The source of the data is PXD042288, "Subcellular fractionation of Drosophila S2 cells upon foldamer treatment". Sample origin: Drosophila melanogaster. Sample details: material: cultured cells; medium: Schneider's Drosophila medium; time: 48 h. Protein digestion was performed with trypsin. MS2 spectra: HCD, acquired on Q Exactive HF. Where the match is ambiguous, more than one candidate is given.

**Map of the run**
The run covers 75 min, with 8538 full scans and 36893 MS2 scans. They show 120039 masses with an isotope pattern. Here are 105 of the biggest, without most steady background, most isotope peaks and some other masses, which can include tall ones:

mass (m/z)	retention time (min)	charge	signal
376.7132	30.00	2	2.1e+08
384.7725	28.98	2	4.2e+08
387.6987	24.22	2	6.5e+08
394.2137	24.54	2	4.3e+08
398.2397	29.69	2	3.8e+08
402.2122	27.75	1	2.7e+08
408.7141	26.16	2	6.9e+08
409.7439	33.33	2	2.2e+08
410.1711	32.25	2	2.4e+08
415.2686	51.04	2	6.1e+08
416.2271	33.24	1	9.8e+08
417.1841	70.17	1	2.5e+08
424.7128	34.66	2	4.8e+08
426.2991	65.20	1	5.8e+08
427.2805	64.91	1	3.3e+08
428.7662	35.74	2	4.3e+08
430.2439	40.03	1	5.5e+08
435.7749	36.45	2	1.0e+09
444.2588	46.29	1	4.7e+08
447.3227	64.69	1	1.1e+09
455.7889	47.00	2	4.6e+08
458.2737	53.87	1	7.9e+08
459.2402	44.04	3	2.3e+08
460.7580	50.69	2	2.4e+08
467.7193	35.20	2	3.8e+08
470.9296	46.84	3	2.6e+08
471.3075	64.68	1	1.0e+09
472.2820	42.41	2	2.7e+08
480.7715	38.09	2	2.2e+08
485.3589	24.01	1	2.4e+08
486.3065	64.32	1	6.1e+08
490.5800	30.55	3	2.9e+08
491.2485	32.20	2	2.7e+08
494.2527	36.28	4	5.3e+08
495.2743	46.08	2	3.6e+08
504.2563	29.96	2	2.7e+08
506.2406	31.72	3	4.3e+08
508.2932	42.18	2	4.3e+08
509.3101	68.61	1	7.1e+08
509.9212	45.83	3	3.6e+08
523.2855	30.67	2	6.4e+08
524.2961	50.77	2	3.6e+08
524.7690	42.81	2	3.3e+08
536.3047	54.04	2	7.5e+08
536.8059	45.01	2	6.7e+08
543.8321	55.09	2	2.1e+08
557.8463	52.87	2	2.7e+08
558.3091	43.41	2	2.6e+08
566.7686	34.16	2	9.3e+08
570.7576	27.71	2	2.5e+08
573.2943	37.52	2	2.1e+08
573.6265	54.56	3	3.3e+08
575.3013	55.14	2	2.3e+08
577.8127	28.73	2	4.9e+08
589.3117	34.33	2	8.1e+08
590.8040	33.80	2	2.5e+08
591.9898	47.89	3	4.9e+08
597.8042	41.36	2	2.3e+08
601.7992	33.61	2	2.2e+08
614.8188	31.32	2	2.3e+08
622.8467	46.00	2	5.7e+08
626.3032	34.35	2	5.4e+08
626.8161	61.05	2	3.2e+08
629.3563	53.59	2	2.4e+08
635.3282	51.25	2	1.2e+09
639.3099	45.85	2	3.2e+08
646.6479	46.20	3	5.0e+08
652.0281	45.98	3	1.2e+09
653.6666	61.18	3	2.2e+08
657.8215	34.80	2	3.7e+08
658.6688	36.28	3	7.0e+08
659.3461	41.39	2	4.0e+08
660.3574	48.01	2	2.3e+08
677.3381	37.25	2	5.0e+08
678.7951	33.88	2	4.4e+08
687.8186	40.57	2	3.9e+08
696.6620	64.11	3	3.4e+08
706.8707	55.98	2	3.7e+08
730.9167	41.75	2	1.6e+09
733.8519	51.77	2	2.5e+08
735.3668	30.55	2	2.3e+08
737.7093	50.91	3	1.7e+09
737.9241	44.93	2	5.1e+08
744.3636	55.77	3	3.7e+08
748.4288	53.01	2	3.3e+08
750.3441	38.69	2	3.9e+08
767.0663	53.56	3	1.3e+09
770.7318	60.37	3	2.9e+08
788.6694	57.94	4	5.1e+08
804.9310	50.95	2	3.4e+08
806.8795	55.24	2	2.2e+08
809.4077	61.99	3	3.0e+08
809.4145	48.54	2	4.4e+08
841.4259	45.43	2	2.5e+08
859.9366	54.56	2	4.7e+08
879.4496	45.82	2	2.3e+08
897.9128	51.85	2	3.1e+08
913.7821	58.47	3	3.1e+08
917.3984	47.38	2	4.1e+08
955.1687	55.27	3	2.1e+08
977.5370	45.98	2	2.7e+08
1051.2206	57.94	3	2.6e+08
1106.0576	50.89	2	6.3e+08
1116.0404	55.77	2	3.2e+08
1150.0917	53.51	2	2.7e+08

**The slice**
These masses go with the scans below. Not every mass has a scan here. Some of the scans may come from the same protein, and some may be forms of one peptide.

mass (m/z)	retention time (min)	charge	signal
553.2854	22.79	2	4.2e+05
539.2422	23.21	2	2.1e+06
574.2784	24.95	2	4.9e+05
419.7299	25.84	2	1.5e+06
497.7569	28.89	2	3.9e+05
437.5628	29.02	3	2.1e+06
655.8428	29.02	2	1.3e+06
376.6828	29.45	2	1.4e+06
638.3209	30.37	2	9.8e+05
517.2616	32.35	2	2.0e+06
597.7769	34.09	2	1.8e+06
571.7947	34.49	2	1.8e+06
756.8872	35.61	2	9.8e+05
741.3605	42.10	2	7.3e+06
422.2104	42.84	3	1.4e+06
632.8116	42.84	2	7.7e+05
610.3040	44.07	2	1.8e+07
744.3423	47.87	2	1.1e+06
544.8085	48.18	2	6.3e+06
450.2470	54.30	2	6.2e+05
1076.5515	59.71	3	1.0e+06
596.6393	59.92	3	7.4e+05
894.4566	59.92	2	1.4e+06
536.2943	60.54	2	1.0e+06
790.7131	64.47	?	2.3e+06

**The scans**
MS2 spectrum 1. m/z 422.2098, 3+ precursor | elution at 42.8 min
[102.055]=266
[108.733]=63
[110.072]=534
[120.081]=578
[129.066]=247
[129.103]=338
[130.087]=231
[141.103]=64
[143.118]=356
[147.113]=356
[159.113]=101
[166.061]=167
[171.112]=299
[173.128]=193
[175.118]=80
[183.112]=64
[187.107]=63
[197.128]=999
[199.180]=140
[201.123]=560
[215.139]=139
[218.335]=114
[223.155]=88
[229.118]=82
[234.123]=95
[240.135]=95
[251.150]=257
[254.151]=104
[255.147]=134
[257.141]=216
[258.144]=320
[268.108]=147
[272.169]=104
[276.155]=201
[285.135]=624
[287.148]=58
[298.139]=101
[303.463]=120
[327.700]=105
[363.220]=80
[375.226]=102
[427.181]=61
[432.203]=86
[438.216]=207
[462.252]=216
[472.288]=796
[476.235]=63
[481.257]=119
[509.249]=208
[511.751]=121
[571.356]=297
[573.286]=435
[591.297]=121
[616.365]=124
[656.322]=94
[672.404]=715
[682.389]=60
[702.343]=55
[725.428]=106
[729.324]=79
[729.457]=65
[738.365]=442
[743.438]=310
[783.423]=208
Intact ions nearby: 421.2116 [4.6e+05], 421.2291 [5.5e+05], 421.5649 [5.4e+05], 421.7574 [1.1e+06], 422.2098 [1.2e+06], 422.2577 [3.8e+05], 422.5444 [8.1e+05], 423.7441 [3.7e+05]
Identified fragments: y1 +K at 147.113, y2 +E at 276.155, y3 +V at 375.226, y4 +S at 462.252, y5 +E at 591.297, y6 +F at 738.365, y7++ +H at 438.216, y8++ +F at 511.751, y1-H2O at 129.103, y1-NH3 at 130.087, y2-H2O at 258.144, y5-H2O at 573.286, y5-H2O++ at 287.148, b4-H2O at 509.249, b5-H2O at 656.322, a1 at 102.055, a2 at 215.139, int(FHF) at 432.203, Imm-H at 110.072, Imm-F at 120.081
Potential peptides:
- EIFHFESVEK: 90%
Likely co-fragmented peptide: VATVSLPR, 2+, precursor 421.76. Ions: b2 at 171.112, y1 at 175.118, y2 at 272.169, y4 at 472.288, y5 at 571.356, y6 at 672.404, y7 at 743.438

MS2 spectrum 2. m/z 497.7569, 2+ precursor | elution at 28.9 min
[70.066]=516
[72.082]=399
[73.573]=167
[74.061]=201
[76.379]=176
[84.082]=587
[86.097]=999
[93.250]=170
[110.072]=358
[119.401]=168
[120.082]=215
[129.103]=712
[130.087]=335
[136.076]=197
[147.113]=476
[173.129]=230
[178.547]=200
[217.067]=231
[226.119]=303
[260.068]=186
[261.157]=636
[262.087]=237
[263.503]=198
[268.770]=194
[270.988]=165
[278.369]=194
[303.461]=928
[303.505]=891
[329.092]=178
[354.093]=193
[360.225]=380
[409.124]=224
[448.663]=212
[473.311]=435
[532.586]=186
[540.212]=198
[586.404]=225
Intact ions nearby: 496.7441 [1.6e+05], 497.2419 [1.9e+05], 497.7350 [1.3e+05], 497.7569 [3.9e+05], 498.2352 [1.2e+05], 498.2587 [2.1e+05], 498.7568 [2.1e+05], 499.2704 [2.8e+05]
Identified fragments: y1 +K at 147.113, y2 +N at 261.157, y3 +V at 360.225, y4 +L at 473.311, b2 +M(ox)N at 262.087, b3 +M(ox) at 409.124, y1-H2O at 129.103, y1-NH3 at 130.087, Imm-V at 72.082, Imm-K-NH3 at 84.082, Imm-L/I at 86.097
Potential peptides:
- M(ox)NM(ox)ILVNK: 99%

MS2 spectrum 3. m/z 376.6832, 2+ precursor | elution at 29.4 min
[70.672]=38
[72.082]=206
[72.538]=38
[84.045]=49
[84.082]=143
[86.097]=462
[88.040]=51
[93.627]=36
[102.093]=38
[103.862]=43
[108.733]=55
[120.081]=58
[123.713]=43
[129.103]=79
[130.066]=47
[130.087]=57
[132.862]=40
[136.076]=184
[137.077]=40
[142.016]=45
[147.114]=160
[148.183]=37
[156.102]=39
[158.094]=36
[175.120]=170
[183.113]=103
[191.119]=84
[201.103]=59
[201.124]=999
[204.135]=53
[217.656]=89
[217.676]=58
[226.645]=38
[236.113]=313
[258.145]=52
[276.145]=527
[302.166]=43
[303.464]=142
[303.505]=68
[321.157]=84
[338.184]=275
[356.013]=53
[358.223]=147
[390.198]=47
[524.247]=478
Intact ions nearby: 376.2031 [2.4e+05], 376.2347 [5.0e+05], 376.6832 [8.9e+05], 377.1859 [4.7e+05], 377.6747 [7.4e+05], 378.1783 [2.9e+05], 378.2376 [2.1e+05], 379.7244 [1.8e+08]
Identified fragments: y1 +K at 147.114, y2 +G at 204.135, y4 +GE at 390.198, y1-H2O at 129.103, y1-NH3 at 130.087, Imm-E-H2O at 84.045, Imm-K-NH3 at 84.082, Imm-F at 120.081
Potential peptides:
- SQFGEGK: 55%
- none of these: 45%

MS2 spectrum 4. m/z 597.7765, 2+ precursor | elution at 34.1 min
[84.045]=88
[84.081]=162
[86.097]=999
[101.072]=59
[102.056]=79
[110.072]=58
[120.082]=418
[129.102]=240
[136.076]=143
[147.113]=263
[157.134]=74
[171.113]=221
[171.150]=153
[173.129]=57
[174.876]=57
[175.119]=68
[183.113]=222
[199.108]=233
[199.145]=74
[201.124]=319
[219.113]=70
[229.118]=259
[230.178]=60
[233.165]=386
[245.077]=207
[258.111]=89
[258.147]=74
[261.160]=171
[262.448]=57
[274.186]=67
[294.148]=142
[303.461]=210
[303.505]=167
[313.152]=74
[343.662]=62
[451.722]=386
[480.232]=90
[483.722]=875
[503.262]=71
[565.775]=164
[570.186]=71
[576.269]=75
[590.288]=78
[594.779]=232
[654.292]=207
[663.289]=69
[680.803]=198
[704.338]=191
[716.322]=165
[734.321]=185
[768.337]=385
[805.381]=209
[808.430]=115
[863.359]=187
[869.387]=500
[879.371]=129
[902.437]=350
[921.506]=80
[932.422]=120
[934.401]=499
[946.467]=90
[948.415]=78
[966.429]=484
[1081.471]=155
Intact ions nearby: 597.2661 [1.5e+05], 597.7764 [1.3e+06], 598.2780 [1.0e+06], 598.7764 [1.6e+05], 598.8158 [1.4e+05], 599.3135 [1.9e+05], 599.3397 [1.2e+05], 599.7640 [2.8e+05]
Identified fragments: y1 +K at 147.113, y2 +M(ox) at 294.148, y3 +W at 480.232, y5 +SS at 654.292, y6 +N at 768.337, y7 +T at 869.387, y8 +P at 966.429, y8++ at 483.722, y9 +D at 1081.471, b2 +LD at 229.118, y1-H2O at 129.102, y4-CH4SO at 503.262, y6-CH4SO at 704.338, y7-CH4SO at 805.381, y8-CH4SO at 902.437, y8-H2O at 948.415, y8-CH4SO++ at 451.722, a2 at 201.124, precursor-CH4SO++ at 565.775, int(PTN) at 313.152, Imm-K-NH3 at 84.081, Imm-L/I at 86.097
Potential peptides:
- LDPTNSSWM(ox)K: 99%

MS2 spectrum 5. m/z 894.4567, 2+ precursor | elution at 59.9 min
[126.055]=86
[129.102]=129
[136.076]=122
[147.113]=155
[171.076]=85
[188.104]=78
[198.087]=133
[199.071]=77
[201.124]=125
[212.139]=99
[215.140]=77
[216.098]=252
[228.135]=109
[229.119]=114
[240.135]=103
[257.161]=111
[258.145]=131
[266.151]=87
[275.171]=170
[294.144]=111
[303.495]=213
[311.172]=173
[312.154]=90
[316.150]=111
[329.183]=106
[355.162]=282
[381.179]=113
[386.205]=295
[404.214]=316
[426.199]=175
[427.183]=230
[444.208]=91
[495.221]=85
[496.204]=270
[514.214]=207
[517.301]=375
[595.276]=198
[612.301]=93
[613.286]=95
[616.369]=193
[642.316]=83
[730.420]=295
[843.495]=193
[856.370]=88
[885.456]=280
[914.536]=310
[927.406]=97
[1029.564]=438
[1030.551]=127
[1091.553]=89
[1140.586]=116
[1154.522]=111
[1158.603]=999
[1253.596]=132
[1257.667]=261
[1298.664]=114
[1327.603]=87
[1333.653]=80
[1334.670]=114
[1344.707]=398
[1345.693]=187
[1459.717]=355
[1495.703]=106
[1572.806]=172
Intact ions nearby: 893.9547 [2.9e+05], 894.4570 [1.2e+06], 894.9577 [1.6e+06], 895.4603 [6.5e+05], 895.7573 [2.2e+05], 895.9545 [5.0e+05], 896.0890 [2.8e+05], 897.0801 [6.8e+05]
Identified fragments: y1 +K at 147.113, y2 +Q at 275.171, y3 +E at 404.214, y4 +I at 517.301, y5 +V at 616.369, y6 +N at 730.420, y7 +L at 843.495, y8 +A at 914.536, y9 +D at 1029.564, y10 +E at 1158.603, y11 +V at 1257.667, y12 +S at 1344.707, y13 +D at 1459.717, y14 +L at 1572.806, b2 +QS at 216.098, b3 +L at 329.183, b4 +D at 444.208, y1-H2O at 129.102, y2-H2O at 257.161, y2-NH3 at 258.145, y3-H2O at 386.205, y10-H2O at 1140.586, b2-H2O at 198.087, b2-NH3 at 199.071, b3-H2O at 311.172, b3-NH3 at 312.154, b4-H2O at 426.199, b4-NH3 at 427.183, b5-NH3 at 514.214, b6-H2O at 612.301, b6-NH3 at 613.286, b8-H2O at 856.370, b9-H2O at 927.406, b11-H2O at 1154.522, b12-H2O at 1253.596, b14-H2O at 1495.703, a2 at 188.104, precursor-H2O++ at 885.456, int(SL) at 201.124, int(LN) at 228.135, int(LD) at 229.119, int(SLD) at 316.150
Potential peptides:
- QSLDSVEDALNVIEQK: 99%

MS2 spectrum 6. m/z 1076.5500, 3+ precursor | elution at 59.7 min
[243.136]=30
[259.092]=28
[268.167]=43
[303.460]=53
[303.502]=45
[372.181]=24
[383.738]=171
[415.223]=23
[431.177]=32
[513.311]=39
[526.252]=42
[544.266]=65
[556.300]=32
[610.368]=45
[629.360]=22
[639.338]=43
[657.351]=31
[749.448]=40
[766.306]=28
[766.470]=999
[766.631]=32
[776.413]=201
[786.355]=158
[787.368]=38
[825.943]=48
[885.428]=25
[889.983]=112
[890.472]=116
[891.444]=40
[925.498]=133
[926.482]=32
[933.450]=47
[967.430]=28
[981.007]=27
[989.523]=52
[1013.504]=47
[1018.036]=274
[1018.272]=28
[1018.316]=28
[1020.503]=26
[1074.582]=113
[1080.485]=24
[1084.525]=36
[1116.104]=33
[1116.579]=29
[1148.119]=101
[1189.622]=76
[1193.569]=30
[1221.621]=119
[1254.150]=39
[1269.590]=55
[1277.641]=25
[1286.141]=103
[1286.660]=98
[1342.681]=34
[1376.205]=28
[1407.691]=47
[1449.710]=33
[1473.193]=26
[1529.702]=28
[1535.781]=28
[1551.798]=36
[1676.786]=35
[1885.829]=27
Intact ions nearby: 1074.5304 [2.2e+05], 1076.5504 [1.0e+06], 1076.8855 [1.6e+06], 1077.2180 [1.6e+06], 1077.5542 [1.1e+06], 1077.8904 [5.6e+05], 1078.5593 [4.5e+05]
Identified fragments: y4 at 513.311, y6 +PR at 766.470, y6++ at 383.738, y9++ +TED at 556.300, y13 at 1551.798, y13++ at 776.413, y14++ +V at 825.943, y16++ +GA at 889.983, y17++ +A at 925.498, y18++ +Q at 989.523, y19++ +G at 1018.036, y20++ +L at 1074.582, y22++ +FM(ox) at 1221.621, y23++ +E at 1286.141, y24++ +L at 1342.681, b4 at 415.223, b5 +E at 544.266, b6 +L at 657.351, b8 +EF at 933.450, b9 +M(ox) at 1080.485, b10 +L at 1193.569, b13 +GQA at 1449.710, y6-NH3 at 749.448, y18-NH3++ at 981.007, y22-CH4SO++ at 1189.622, y23-CH4SO++ at 1254.150, y23-NH3++ at 1277.641, b3-H2O at 268.167, b5-H2O at 526.252, b6-H2O at 639.338, int(EL) at 243.136, int(EE) at 259.092, int(TAEE) at 431.177
Potential peptides:
- LTAEELEFM(ox)LGQAGAVPTEITEDPRPQIR: 99%

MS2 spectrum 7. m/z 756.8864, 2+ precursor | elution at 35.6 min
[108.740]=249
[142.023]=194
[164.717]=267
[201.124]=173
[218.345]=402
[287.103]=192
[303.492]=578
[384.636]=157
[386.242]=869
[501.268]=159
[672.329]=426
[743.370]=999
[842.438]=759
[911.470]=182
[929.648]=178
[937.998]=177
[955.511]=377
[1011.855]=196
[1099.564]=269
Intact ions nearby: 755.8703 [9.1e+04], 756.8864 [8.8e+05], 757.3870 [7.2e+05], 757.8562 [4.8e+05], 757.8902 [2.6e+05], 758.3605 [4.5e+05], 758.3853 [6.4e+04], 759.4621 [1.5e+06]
Identified fragments: y4 at 386.242, y5 +D at 501.268, y7 +GN at 672.329, y8 +A at 743.370, y9 +V at 842.438, y10 +L at 955.511, y12 +GS at 1099.564, y2-NH3 at 201.124
Potential peptides:
- LANDGSLVAGNDPAAK: 90%

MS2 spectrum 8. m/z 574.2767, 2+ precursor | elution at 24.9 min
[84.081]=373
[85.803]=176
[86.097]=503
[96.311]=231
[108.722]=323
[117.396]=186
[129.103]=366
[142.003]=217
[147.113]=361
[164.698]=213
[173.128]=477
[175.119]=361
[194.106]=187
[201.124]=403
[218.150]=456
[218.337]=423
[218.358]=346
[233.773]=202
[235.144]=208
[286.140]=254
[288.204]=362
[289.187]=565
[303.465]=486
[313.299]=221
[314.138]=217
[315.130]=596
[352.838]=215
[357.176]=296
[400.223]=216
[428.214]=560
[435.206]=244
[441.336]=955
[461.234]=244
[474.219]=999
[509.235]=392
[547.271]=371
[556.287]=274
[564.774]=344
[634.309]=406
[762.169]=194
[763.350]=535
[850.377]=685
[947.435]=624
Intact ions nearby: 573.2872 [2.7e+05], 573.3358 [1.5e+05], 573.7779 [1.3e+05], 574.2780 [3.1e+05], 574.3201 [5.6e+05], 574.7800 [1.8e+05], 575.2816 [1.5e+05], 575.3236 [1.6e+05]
Identified fragments: y1 +K at 147.113, y5 at 547.271, y6 +S at 634.309, y7 +E at 763.350, y8 +S at 850.377, y9 +P at 947.435, y9++ at 474.219, b2 +LS at 201.124, y1-H2O at 129.103, a2 at 173.128, int(PSE) at 314.138, Imm-K-NH3 at 84.081, Imm-L/I at 86.097
Potential peptides:
- LSPSESPESSK: 99%

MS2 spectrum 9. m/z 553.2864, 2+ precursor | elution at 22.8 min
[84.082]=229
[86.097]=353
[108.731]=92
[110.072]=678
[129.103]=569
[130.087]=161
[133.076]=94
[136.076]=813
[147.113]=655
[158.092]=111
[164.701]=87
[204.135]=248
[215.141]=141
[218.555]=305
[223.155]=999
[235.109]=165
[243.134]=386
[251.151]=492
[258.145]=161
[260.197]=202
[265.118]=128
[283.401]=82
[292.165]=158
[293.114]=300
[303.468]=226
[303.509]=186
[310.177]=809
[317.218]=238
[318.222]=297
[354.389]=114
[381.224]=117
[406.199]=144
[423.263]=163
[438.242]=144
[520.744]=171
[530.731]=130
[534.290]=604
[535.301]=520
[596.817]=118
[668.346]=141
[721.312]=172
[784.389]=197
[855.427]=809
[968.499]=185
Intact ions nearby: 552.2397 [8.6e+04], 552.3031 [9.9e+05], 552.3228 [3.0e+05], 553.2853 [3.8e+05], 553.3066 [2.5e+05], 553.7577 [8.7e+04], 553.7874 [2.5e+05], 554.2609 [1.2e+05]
Identified fragments: y1 +K at 147.113, y3 +YQ at 438.242, y7 at 784.389, y8 +A at 855.427, y9 +I at 968.499, b2 +HI at 251.151, b7 at 668.346, y1-H2O at 129.103, y1-NH3 at 130.087, y2-NH3 at 258.145, a2 at 223.155, int(TY) at 265.118, Imm-K-NH3 at 84.082, Imm-L/I at 86.097, Imm-H at 110.072, Imm-Y at 136.076
Potential peptides:
- HIAASSTYQK: 99%

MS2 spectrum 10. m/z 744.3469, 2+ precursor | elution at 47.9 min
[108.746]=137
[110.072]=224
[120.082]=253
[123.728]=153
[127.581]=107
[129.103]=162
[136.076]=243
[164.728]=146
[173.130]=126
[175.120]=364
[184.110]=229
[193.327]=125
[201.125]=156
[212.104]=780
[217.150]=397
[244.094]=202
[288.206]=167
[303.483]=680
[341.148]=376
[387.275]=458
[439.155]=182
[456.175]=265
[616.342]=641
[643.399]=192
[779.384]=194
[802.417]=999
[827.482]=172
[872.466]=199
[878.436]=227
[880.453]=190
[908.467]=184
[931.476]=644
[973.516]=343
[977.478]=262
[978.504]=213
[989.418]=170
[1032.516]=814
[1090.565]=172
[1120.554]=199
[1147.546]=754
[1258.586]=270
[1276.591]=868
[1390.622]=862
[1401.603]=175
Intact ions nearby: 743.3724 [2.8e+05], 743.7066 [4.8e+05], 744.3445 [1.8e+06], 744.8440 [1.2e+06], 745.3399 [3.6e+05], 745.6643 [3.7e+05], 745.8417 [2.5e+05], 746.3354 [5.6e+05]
Identified fragments: y1 +R at 175.120, y2 +L at 288.206, y3 +V at 387.275, y5 +ND at 616.342, y6 +W at 802.417, y7 +E at 931.476, y8 +T at 1032.516, y9 +D at 1147.546, y10 +E at 1276.591, y11 +N at 1390.622, b2 +PN at 212.104, b3 +E at 341.148, b4 +D at 456.175, y10-H2O at 1258.586, b4-NH3 at 439.155, a2 at 184.110, int(NE) at 244.094
Potential peptides:
- PNEDTEWNDVLR: 90%

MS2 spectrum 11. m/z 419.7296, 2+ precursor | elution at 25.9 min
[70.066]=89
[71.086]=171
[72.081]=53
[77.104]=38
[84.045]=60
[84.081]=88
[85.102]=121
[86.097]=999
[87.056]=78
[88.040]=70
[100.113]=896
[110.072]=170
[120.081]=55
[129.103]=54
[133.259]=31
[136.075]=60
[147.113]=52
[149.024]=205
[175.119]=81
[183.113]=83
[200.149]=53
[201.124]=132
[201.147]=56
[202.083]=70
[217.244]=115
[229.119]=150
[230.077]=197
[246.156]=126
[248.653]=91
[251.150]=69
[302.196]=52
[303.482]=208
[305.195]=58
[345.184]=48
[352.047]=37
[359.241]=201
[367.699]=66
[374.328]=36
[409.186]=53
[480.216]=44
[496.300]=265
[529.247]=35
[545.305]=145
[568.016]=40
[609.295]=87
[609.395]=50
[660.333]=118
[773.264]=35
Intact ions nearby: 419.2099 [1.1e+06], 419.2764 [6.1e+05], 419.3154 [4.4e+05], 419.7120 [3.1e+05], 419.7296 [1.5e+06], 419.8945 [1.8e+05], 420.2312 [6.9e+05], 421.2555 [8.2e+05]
Identified fragments: y1 +R at 175.119, y2 +A at 246.156, y3 +L at 359.241, y4 +H at 496.300, y4++ at 248.653, y5++ +L at 305.195, b2 +ND at 230.077, b4 +LH at 480.216, a1 at 87.056, a2 at 202.083, Imm-L/I at 86.097, Imm-D at 88.040, Imm-H at 110.072
Potential peptides:
- NDLHLAR: 99%

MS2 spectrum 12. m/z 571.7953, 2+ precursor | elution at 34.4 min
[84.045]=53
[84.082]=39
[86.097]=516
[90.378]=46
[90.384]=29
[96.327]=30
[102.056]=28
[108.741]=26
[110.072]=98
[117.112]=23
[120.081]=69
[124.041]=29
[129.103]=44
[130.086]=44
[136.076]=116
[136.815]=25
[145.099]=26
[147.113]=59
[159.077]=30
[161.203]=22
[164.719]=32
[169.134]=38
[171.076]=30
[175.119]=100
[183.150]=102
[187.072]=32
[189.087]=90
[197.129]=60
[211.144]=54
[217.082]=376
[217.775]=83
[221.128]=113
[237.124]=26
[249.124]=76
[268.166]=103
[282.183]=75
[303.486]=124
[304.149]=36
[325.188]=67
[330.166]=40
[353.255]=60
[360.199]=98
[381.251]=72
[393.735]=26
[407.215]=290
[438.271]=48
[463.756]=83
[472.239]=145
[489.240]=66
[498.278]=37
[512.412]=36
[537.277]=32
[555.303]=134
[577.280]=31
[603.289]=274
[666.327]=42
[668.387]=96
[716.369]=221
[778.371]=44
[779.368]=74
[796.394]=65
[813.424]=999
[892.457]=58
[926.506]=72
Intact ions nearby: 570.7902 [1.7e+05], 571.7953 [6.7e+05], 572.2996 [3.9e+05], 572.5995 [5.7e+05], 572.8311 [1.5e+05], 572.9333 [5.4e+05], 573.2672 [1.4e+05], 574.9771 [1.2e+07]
Identified fragments: y1 +R at 175.119, y3 +GQ at 360.199, y4 +E at 489.240, y5 +N at 603.289, y6 +L at 716.369, y7 +P at 813.424, y7++ at 407.215, y8 +L at 926.506, y8++ at 463.756, b2 +TD at 217.082, b3 +L at 330.166, y7-NH3 at 796.394, a2 at 189.087, int(EG-CO) at 159.077, int(LP-CO) at 183.150, int(EG) at 187.072, int(LP) at 211.144, int(PLN) at 325.188, int(LPLN) at 438.271, Imm-E-H2O at 84.045, Imm-L/I at 86.097, Imm-E at 102.056
Potential peptides:
- TDLPLNEGQR: 99%

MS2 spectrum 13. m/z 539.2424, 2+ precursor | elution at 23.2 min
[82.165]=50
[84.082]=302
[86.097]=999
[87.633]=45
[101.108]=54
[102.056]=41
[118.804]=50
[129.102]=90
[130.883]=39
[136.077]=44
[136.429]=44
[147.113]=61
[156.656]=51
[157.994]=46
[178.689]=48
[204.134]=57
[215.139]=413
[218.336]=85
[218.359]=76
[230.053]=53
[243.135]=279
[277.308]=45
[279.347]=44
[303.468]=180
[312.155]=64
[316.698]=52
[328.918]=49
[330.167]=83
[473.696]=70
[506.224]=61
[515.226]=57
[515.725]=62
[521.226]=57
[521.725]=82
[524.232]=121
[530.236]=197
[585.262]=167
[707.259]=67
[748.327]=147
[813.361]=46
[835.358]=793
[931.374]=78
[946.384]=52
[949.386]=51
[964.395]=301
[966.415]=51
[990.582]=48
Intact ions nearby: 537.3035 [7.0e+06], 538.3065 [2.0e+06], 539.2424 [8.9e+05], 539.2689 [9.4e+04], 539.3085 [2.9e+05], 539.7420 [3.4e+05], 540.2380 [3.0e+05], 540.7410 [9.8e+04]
Identified fragments: y6 at 748.327, y7 +S at 835.358, y8 +E at 964.395, b2 +IE at 243.135, b3 +S at 330.167, y4-NH3 at 515.226, y8-H2O at 946.384, y8-H2O++ at 473.696, b3-H2O at 312.155, a2 at 215.139, precursor-H2O++ at 530.236, Imm-L/I at 86.097, Imm-E at 102.056
Potential peptides:
- IESDTDNQR: 35%
- none of these: 65%

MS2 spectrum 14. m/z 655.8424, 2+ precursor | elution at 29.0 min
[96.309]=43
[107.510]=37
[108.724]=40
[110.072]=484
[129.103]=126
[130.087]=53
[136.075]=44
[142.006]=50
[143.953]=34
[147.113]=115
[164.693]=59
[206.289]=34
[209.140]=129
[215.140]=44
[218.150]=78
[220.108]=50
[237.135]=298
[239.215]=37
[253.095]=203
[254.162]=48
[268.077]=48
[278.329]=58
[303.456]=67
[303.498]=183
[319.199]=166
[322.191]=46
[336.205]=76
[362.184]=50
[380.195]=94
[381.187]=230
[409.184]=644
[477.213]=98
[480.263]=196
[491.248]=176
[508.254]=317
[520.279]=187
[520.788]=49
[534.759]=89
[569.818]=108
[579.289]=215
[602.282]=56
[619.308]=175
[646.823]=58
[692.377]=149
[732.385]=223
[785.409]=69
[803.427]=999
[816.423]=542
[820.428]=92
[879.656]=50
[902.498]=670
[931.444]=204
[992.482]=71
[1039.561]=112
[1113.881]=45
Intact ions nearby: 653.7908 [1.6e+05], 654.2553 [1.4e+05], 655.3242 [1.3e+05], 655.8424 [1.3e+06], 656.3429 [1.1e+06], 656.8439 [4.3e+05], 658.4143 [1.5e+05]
Identified fragments: y1 +K at 147.113, y2 +A at 218.150, y3 +T at 319.199, y5 +GD at 491.248, y6 +Q at 619.308, y7 +I at 732.385, y8 +A at 803.427, y9 +V at 902.498, y10 +H at 1039.561, y10++ at 520.279, y11++ +V at 569.818, b4 at 409.184, b5 +V at 508.254, b6 +A at 579.289, b7 +I at 692.377, b8 +Q at 820.428, b10 +GD at 992.482, y1-H2O at 129.103, y1-NH3 at 130.087, y6-NH3 at 602.282, a4 at 381.187, int(VH-CO) at 209.140, int(VH) at 237.135, int(VHV) at 336.205, Imm-H at 110.072
Potential peptides:
- GDVHVAIQGDTAK: 99%

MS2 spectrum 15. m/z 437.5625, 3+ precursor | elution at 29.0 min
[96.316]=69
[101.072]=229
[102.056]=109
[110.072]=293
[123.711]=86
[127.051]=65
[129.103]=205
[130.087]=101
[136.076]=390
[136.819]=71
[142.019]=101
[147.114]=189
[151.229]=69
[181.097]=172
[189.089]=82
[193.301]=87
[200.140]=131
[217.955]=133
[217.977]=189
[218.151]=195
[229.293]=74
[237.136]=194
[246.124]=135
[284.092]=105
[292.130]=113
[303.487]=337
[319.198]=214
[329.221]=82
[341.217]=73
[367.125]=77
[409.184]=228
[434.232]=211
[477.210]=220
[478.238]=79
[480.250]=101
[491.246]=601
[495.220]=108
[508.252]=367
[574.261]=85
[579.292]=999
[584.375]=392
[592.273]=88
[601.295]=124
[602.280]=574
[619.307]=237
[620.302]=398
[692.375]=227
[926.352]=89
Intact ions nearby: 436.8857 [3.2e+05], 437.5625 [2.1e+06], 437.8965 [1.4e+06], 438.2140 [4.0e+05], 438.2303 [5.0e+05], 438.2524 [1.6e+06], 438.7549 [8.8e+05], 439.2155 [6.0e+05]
Same neutral mass as scan 14, at another charge and at about the same time. Recurring here: scan 14's b5, b6, b7, y1, y2, y3, y5 and y6.
Identified fragments: y1 +K at 147.114, y2 +A at 218.151, y3 +T at 319.198, y4 +D at 434.232, y5 +G at 491.246, y5++ at 246.124, y6 +Q at 619.307, b4 at 409.184, b5 +V at 508.252, b6 +A at 579.292, b7 +I at 692.375, y1-H2O at 129.103, y1-NH3 at 130.087, y2-H2O at 200.140, y6-H2O at 601.295, y6-NH3 at 602.280, int(VH) at 237.136, Imm-Q at 101.072, Imm-H at 110.072
Potential peptides:
- GDVHVAIQGDTAK: 99%

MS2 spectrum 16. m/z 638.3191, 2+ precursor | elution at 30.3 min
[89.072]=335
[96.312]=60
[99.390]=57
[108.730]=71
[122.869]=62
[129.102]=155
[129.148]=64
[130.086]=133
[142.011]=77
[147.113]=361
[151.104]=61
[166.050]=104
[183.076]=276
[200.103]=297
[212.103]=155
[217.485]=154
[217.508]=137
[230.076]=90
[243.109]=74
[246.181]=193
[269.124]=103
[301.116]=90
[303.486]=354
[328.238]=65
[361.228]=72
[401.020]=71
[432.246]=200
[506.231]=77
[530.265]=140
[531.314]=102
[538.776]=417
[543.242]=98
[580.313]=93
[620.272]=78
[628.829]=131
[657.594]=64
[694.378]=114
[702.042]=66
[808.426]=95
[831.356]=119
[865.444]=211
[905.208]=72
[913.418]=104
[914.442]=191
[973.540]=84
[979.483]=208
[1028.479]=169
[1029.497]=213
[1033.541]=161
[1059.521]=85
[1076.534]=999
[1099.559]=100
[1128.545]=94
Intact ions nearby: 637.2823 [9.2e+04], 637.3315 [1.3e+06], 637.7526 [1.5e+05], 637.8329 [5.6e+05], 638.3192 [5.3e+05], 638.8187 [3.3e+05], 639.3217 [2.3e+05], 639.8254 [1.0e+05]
Identified fragments: y1 +K at 147.113, y2 +V at 246.181, y4 +GE at 432.246, y5 +V at 531.314, y6 +Y at 694.378, y7 +N at 808.426, y8 +G at 865.444, y9 +N at 979.483, y10 +P at 1076.534, y10++ at 538.776, b2 +AQ at 200.103, y1-H2O at 129.102, y1-NH3 at 130.086, y10-NH3 at 1059.521, y10-NH3++ at 530.265, b2-NH3 at 183.076, int(PN) at 212.103, int(PNG) at 269.124
Potential peptides:
- AQPNGNYVGEVK: 99%

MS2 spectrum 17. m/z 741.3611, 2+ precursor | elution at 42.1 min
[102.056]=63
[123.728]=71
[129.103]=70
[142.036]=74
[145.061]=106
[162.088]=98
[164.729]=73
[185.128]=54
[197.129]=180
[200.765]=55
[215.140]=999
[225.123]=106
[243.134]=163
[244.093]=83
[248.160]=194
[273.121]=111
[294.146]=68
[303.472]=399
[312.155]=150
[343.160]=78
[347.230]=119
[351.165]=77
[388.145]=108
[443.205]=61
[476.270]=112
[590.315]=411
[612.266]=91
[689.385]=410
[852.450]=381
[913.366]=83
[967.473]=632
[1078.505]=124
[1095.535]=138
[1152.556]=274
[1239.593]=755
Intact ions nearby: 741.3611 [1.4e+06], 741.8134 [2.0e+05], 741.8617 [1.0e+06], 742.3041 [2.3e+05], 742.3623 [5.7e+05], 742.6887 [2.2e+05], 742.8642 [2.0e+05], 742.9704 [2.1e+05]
Identified fragments: y2 +TK at 248.160, y3 +V at 347.230, y4 +E at 476.270, y5 +N at 590.315, y6 +V at 689.385, y7 +Y at 852.450, y8 +D at 967.473, y9 +Q at 1095.535, y10 +G at 1152.556, y11 +S at 1239.593, b2 +EI at 243.134, y1-H2O at 129.103, y9-NH3 at 1078.505, b2-H2O at 225.123, b3-H2O at 312.155, b6-H2O at 612.266, a1 at 102.056, a2 at 215.140, int(SG) at 145.061, int(QD) at 244.093, int(SGQ) at 273.121, int(VNE) at 343.160, int(SGQD) at 388.145
Potential peptides:
- EISGQDYVNEVTK: 99%

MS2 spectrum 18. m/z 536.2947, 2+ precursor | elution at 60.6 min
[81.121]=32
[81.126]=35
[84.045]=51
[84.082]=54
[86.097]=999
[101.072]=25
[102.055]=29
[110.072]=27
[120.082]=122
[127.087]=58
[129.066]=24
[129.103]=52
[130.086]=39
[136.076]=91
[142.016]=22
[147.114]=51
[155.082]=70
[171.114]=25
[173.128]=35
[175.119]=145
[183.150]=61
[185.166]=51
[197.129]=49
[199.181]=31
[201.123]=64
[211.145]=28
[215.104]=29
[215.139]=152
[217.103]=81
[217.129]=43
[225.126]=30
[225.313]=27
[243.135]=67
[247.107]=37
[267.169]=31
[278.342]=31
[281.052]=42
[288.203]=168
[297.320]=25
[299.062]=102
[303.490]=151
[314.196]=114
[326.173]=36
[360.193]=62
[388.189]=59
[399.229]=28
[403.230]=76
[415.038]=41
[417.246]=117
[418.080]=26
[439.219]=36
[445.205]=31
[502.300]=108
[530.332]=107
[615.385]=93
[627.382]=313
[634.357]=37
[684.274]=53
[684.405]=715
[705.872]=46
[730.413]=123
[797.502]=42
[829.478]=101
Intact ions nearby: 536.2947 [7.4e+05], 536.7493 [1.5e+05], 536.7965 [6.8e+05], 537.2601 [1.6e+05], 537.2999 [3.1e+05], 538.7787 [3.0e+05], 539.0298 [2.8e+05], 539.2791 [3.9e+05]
Identified fragments: y1 +R at 175.119, y2 +L at 288.203, y3 +E at 417.246, y4 +L at 530.332, y5 +P at 627.382, y5++ at 314.196, y6 +G at 684.405, y7 +I at 797.502, b3 +(pyro)-QYI at 388.189, b4 +G at 445.205, y3-H2O at 399.229, a1 at 84.045, a2 at 247.107, a3 at 360.193, int(GP-CO) at 127.087, int(GP) at 155.082, int(IG) at 171.114, int(PL-CO) at 183.150, int(PL) at 211.145, int(LE-CO) at 215.139, int(LE) at 243.135, Imm-L/I at 86.097, Imm-Q at 101.072, Imm-E at 102.055, Imm-Y at 136.076
Potential peptides:
- (pyro)-QYIGPLELR: 99%

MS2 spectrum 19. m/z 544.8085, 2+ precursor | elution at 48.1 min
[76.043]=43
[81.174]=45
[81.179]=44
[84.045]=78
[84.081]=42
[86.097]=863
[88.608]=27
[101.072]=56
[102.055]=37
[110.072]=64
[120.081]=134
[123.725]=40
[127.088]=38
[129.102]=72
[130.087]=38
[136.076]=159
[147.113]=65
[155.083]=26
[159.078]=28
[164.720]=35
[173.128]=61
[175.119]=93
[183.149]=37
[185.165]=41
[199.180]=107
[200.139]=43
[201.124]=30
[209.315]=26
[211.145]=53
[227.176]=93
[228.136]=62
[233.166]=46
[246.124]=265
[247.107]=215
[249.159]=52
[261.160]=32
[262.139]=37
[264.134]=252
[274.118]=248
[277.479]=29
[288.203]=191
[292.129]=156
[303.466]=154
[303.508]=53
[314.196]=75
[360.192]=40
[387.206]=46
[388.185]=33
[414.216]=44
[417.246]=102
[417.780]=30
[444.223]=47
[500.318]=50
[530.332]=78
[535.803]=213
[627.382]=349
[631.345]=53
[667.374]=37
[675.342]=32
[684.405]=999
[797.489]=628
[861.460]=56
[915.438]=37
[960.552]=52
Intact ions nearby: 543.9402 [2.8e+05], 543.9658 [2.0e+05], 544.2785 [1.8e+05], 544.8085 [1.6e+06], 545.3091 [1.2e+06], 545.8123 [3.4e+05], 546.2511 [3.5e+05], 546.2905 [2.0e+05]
Compared with scan 18, this peptide measures about 17.03 Da heavier. Shared peaks include scan 18's y1, y2, y3, y4, y5, y5++, y6 and y7.
Identified fragments: y1 +R at 175.119, y2 +L at 288.203, y3 +E at 417.246, y4 +L at 530.332, y5 +P at 627.382, y5++ at 314.196, y6 +G at 684.405, y7 +I at 797.489, y8 +Y at 960.552, b2 +QY at 292.129, y6-NH3 at 667.374, b2-H2O at 274.118, b3-H2O at 387.206, b3-NH3 at 388.185, b4-H2O at 444.223, a1 at 101.072, a2 at 264.134, precursor-H2O++ at 535.803, int(GP-CO) at 127.088, int(GP) at 155.083, int(PL-CO) at 183.149, int(PL) at 211.145, Imm-E-H2O at 84.045, Imm-L/I at 86.097, Imm-E at 102.055, Imm-Y at 136.076
Potential peptides:
- QYIGPLELR: 99%

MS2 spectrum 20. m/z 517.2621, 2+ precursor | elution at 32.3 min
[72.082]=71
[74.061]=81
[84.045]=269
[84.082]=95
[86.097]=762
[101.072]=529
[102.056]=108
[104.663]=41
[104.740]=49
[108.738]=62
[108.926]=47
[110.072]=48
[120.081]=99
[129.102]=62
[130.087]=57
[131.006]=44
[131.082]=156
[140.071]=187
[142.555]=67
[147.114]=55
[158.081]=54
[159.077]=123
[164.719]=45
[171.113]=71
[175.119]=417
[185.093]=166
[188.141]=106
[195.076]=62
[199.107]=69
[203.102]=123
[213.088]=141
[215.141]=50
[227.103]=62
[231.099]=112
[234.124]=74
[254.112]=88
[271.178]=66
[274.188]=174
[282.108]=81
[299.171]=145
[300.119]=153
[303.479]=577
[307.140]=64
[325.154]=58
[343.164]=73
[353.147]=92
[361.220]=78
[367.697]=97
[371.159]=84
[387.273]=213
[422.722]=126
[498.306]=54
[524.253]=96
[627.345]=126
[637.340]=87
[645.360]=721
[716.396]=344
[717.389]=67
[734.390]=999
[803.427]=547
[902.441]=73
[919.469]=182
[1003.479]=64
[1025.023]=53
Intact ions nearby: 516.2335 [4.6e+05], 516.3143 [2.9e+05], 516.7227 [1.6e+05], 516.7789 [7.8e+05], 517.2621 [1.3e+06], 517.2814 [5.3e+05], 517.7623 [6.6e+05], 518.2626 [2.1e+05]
Identified fragments: y1 +R at 175.119, y2 +V at 274.188, y3 +L at 387.273, y5 +EE at 645.360, y6 +A at 716.396, y7 +S at 803.427, b2 +ET at 231.099, y4-H2O at 498.306, y5-H2O at 627.345, b2-H2O at 213.088, b3-H2O at 300.119, b4-H2O at 371.159, a1 at 102.056, a2 at 203.102, int(SA-CO) at 131.082, int(SA) at 159.077, Imm-V at 72.082, Imm-T at 74.061, Imm-E-H2O at 84.045, Imm-L/I at 86.097
Potential peptides:
- ETSAEELVR: 99%

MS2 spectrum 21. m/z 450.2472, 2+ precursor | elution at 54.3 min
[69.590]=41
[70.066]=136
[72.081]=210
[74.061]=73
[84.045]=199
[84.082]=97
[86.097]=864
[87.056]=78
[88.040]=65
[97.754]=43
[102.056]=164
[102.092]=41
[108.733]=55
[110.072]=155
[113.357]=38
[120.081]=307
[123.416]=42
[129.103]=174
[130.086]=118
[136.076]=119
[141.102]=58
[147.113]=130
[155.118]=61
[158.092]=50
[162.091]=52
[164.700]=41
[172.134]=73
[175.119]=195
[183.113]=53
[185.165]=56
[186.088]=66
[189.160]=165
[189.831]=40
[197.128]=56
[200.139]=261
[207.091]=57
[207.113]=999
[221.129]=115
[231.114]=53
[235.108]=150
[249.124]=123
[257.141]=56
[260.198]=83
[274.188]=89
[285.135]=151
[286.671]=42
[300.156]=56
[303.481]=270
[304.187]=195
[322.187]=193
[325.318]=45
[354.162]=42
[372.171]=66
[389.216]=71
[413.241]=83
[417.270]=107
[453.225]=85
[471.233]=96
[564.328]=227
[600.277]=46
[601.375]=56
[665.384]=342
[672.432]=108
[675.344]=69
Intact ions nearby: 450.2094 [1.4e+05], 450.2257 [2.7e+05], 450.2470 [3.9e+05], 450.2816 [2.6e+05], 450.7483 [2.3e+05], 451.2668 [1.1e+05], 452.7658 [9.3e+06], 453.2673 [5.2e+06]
Identified fragments: y1 +K at 147.113, y2 +L at 260.198, y5 +IEY at 665.384, b2 +SF at 235.108, y1-H2O at 129.103, y1-NH3 at 130.086, a2 at 207.113, Imm-E-H2O at 84.045, Imm-K-NH3 at 84.082, Imm-L/I at 86.097, Imm-E at 102.056, Imm-F at 120.081, Imm-Y at 136.076
Potential peptides:
- SFIEYLK: 65%
- none of these: 35%

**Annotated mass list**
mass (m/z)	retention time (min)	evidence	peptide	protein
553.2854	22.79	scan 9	HIAASSTYQK	MESR6
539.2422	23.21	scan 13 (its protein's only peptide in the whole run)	IESDTDNQR (only a guess)	bark, if the peptide is right (rests on one peptide)
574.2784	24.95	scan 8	LSPSESPESSK	MESR6
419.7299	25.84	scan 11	NDLHLAR	MESK2
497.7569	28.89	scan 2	M(ox)NM(ox)ILVNK	Ns3
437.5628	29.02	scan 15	GDVHVAIQGDTAK	MESK2
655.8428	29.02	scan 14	GDVHVAIQGDTAK	MESK2
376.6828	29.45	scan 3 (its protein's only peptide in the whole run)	SQFGEGK (uncertain)	pyx, if the peptide is right (rests on one peptide)
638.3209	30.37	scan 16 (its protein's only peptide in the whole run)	AQPNGNYVGEVK	Wbp2 (rests on one peptide)
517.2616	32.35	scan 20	ETSAEELVR	Ns3
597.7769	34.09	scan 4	LDPTNSSWM(ox)K	MESK2
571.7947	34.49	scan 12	TDLPLNEGQR	PhLP2
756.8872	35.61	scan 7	LANDGSLVAGNDPAAK	Ns3
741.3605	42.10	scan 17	EISGQDYVNEVTK	PhLP2
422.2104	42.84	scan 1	EIFHFESVEK	MESR6
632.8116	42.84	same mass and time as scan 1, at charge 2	EIFHFESVEK	MESR6
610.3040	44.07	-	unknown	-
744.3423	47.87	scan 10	PNEDTEWNDVLR	PhLP2
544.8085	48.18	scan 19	QYIGPLELR	PhLP2
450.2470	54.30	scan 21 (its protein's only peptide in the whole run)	SFIEYLK (uncertain)	unc-104, if the peptide is right (rests on one peptide)
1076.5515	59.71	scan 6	LTAEELEFM(ox)LGQAGAVPTEITEDPRPQIR	PhLP2
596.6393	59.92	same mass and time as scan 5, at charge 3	QSLDSVEDALNVIEQK	Ns3
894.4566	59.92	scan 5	QSLDSVEDALNVIEQK	Ns3
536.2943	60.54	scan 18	(pyro)-QYIGPLELR	PhLP2
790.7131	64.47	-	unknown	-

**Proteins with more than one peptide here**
- Scans 1, 8 and 9: 3 peptides of Misexpression suppressor of ras 6, isoform B (MESR6, M9PI97). These scans cover residues 18-28, 142-151 and 300-309 of its 484 residues.
- Scans 2, 5, 7 and 20: 4 peptides of Large subunit GTPase 1 homolog (Ns3, Q9W590). These scans cover residues 123-131, 207-214, 275-290 and 568-583 of its 606 residues.
- Scans 4, 11, 14 and 15: 3 peptides of GH09802p (MESK2, Q9GU50). These scans cover residues 56-68, 254-260 and 300-309 of its 485 residues.
- Scans 6, 10, 12, 17, 18 and 19: 5 peptides of Phosducin-like protein 2 (PhLP2, Q8MR62). These scans cover residues 4-15, 46-55, 104-116, 185-193 and 197-225 of its 240 residues.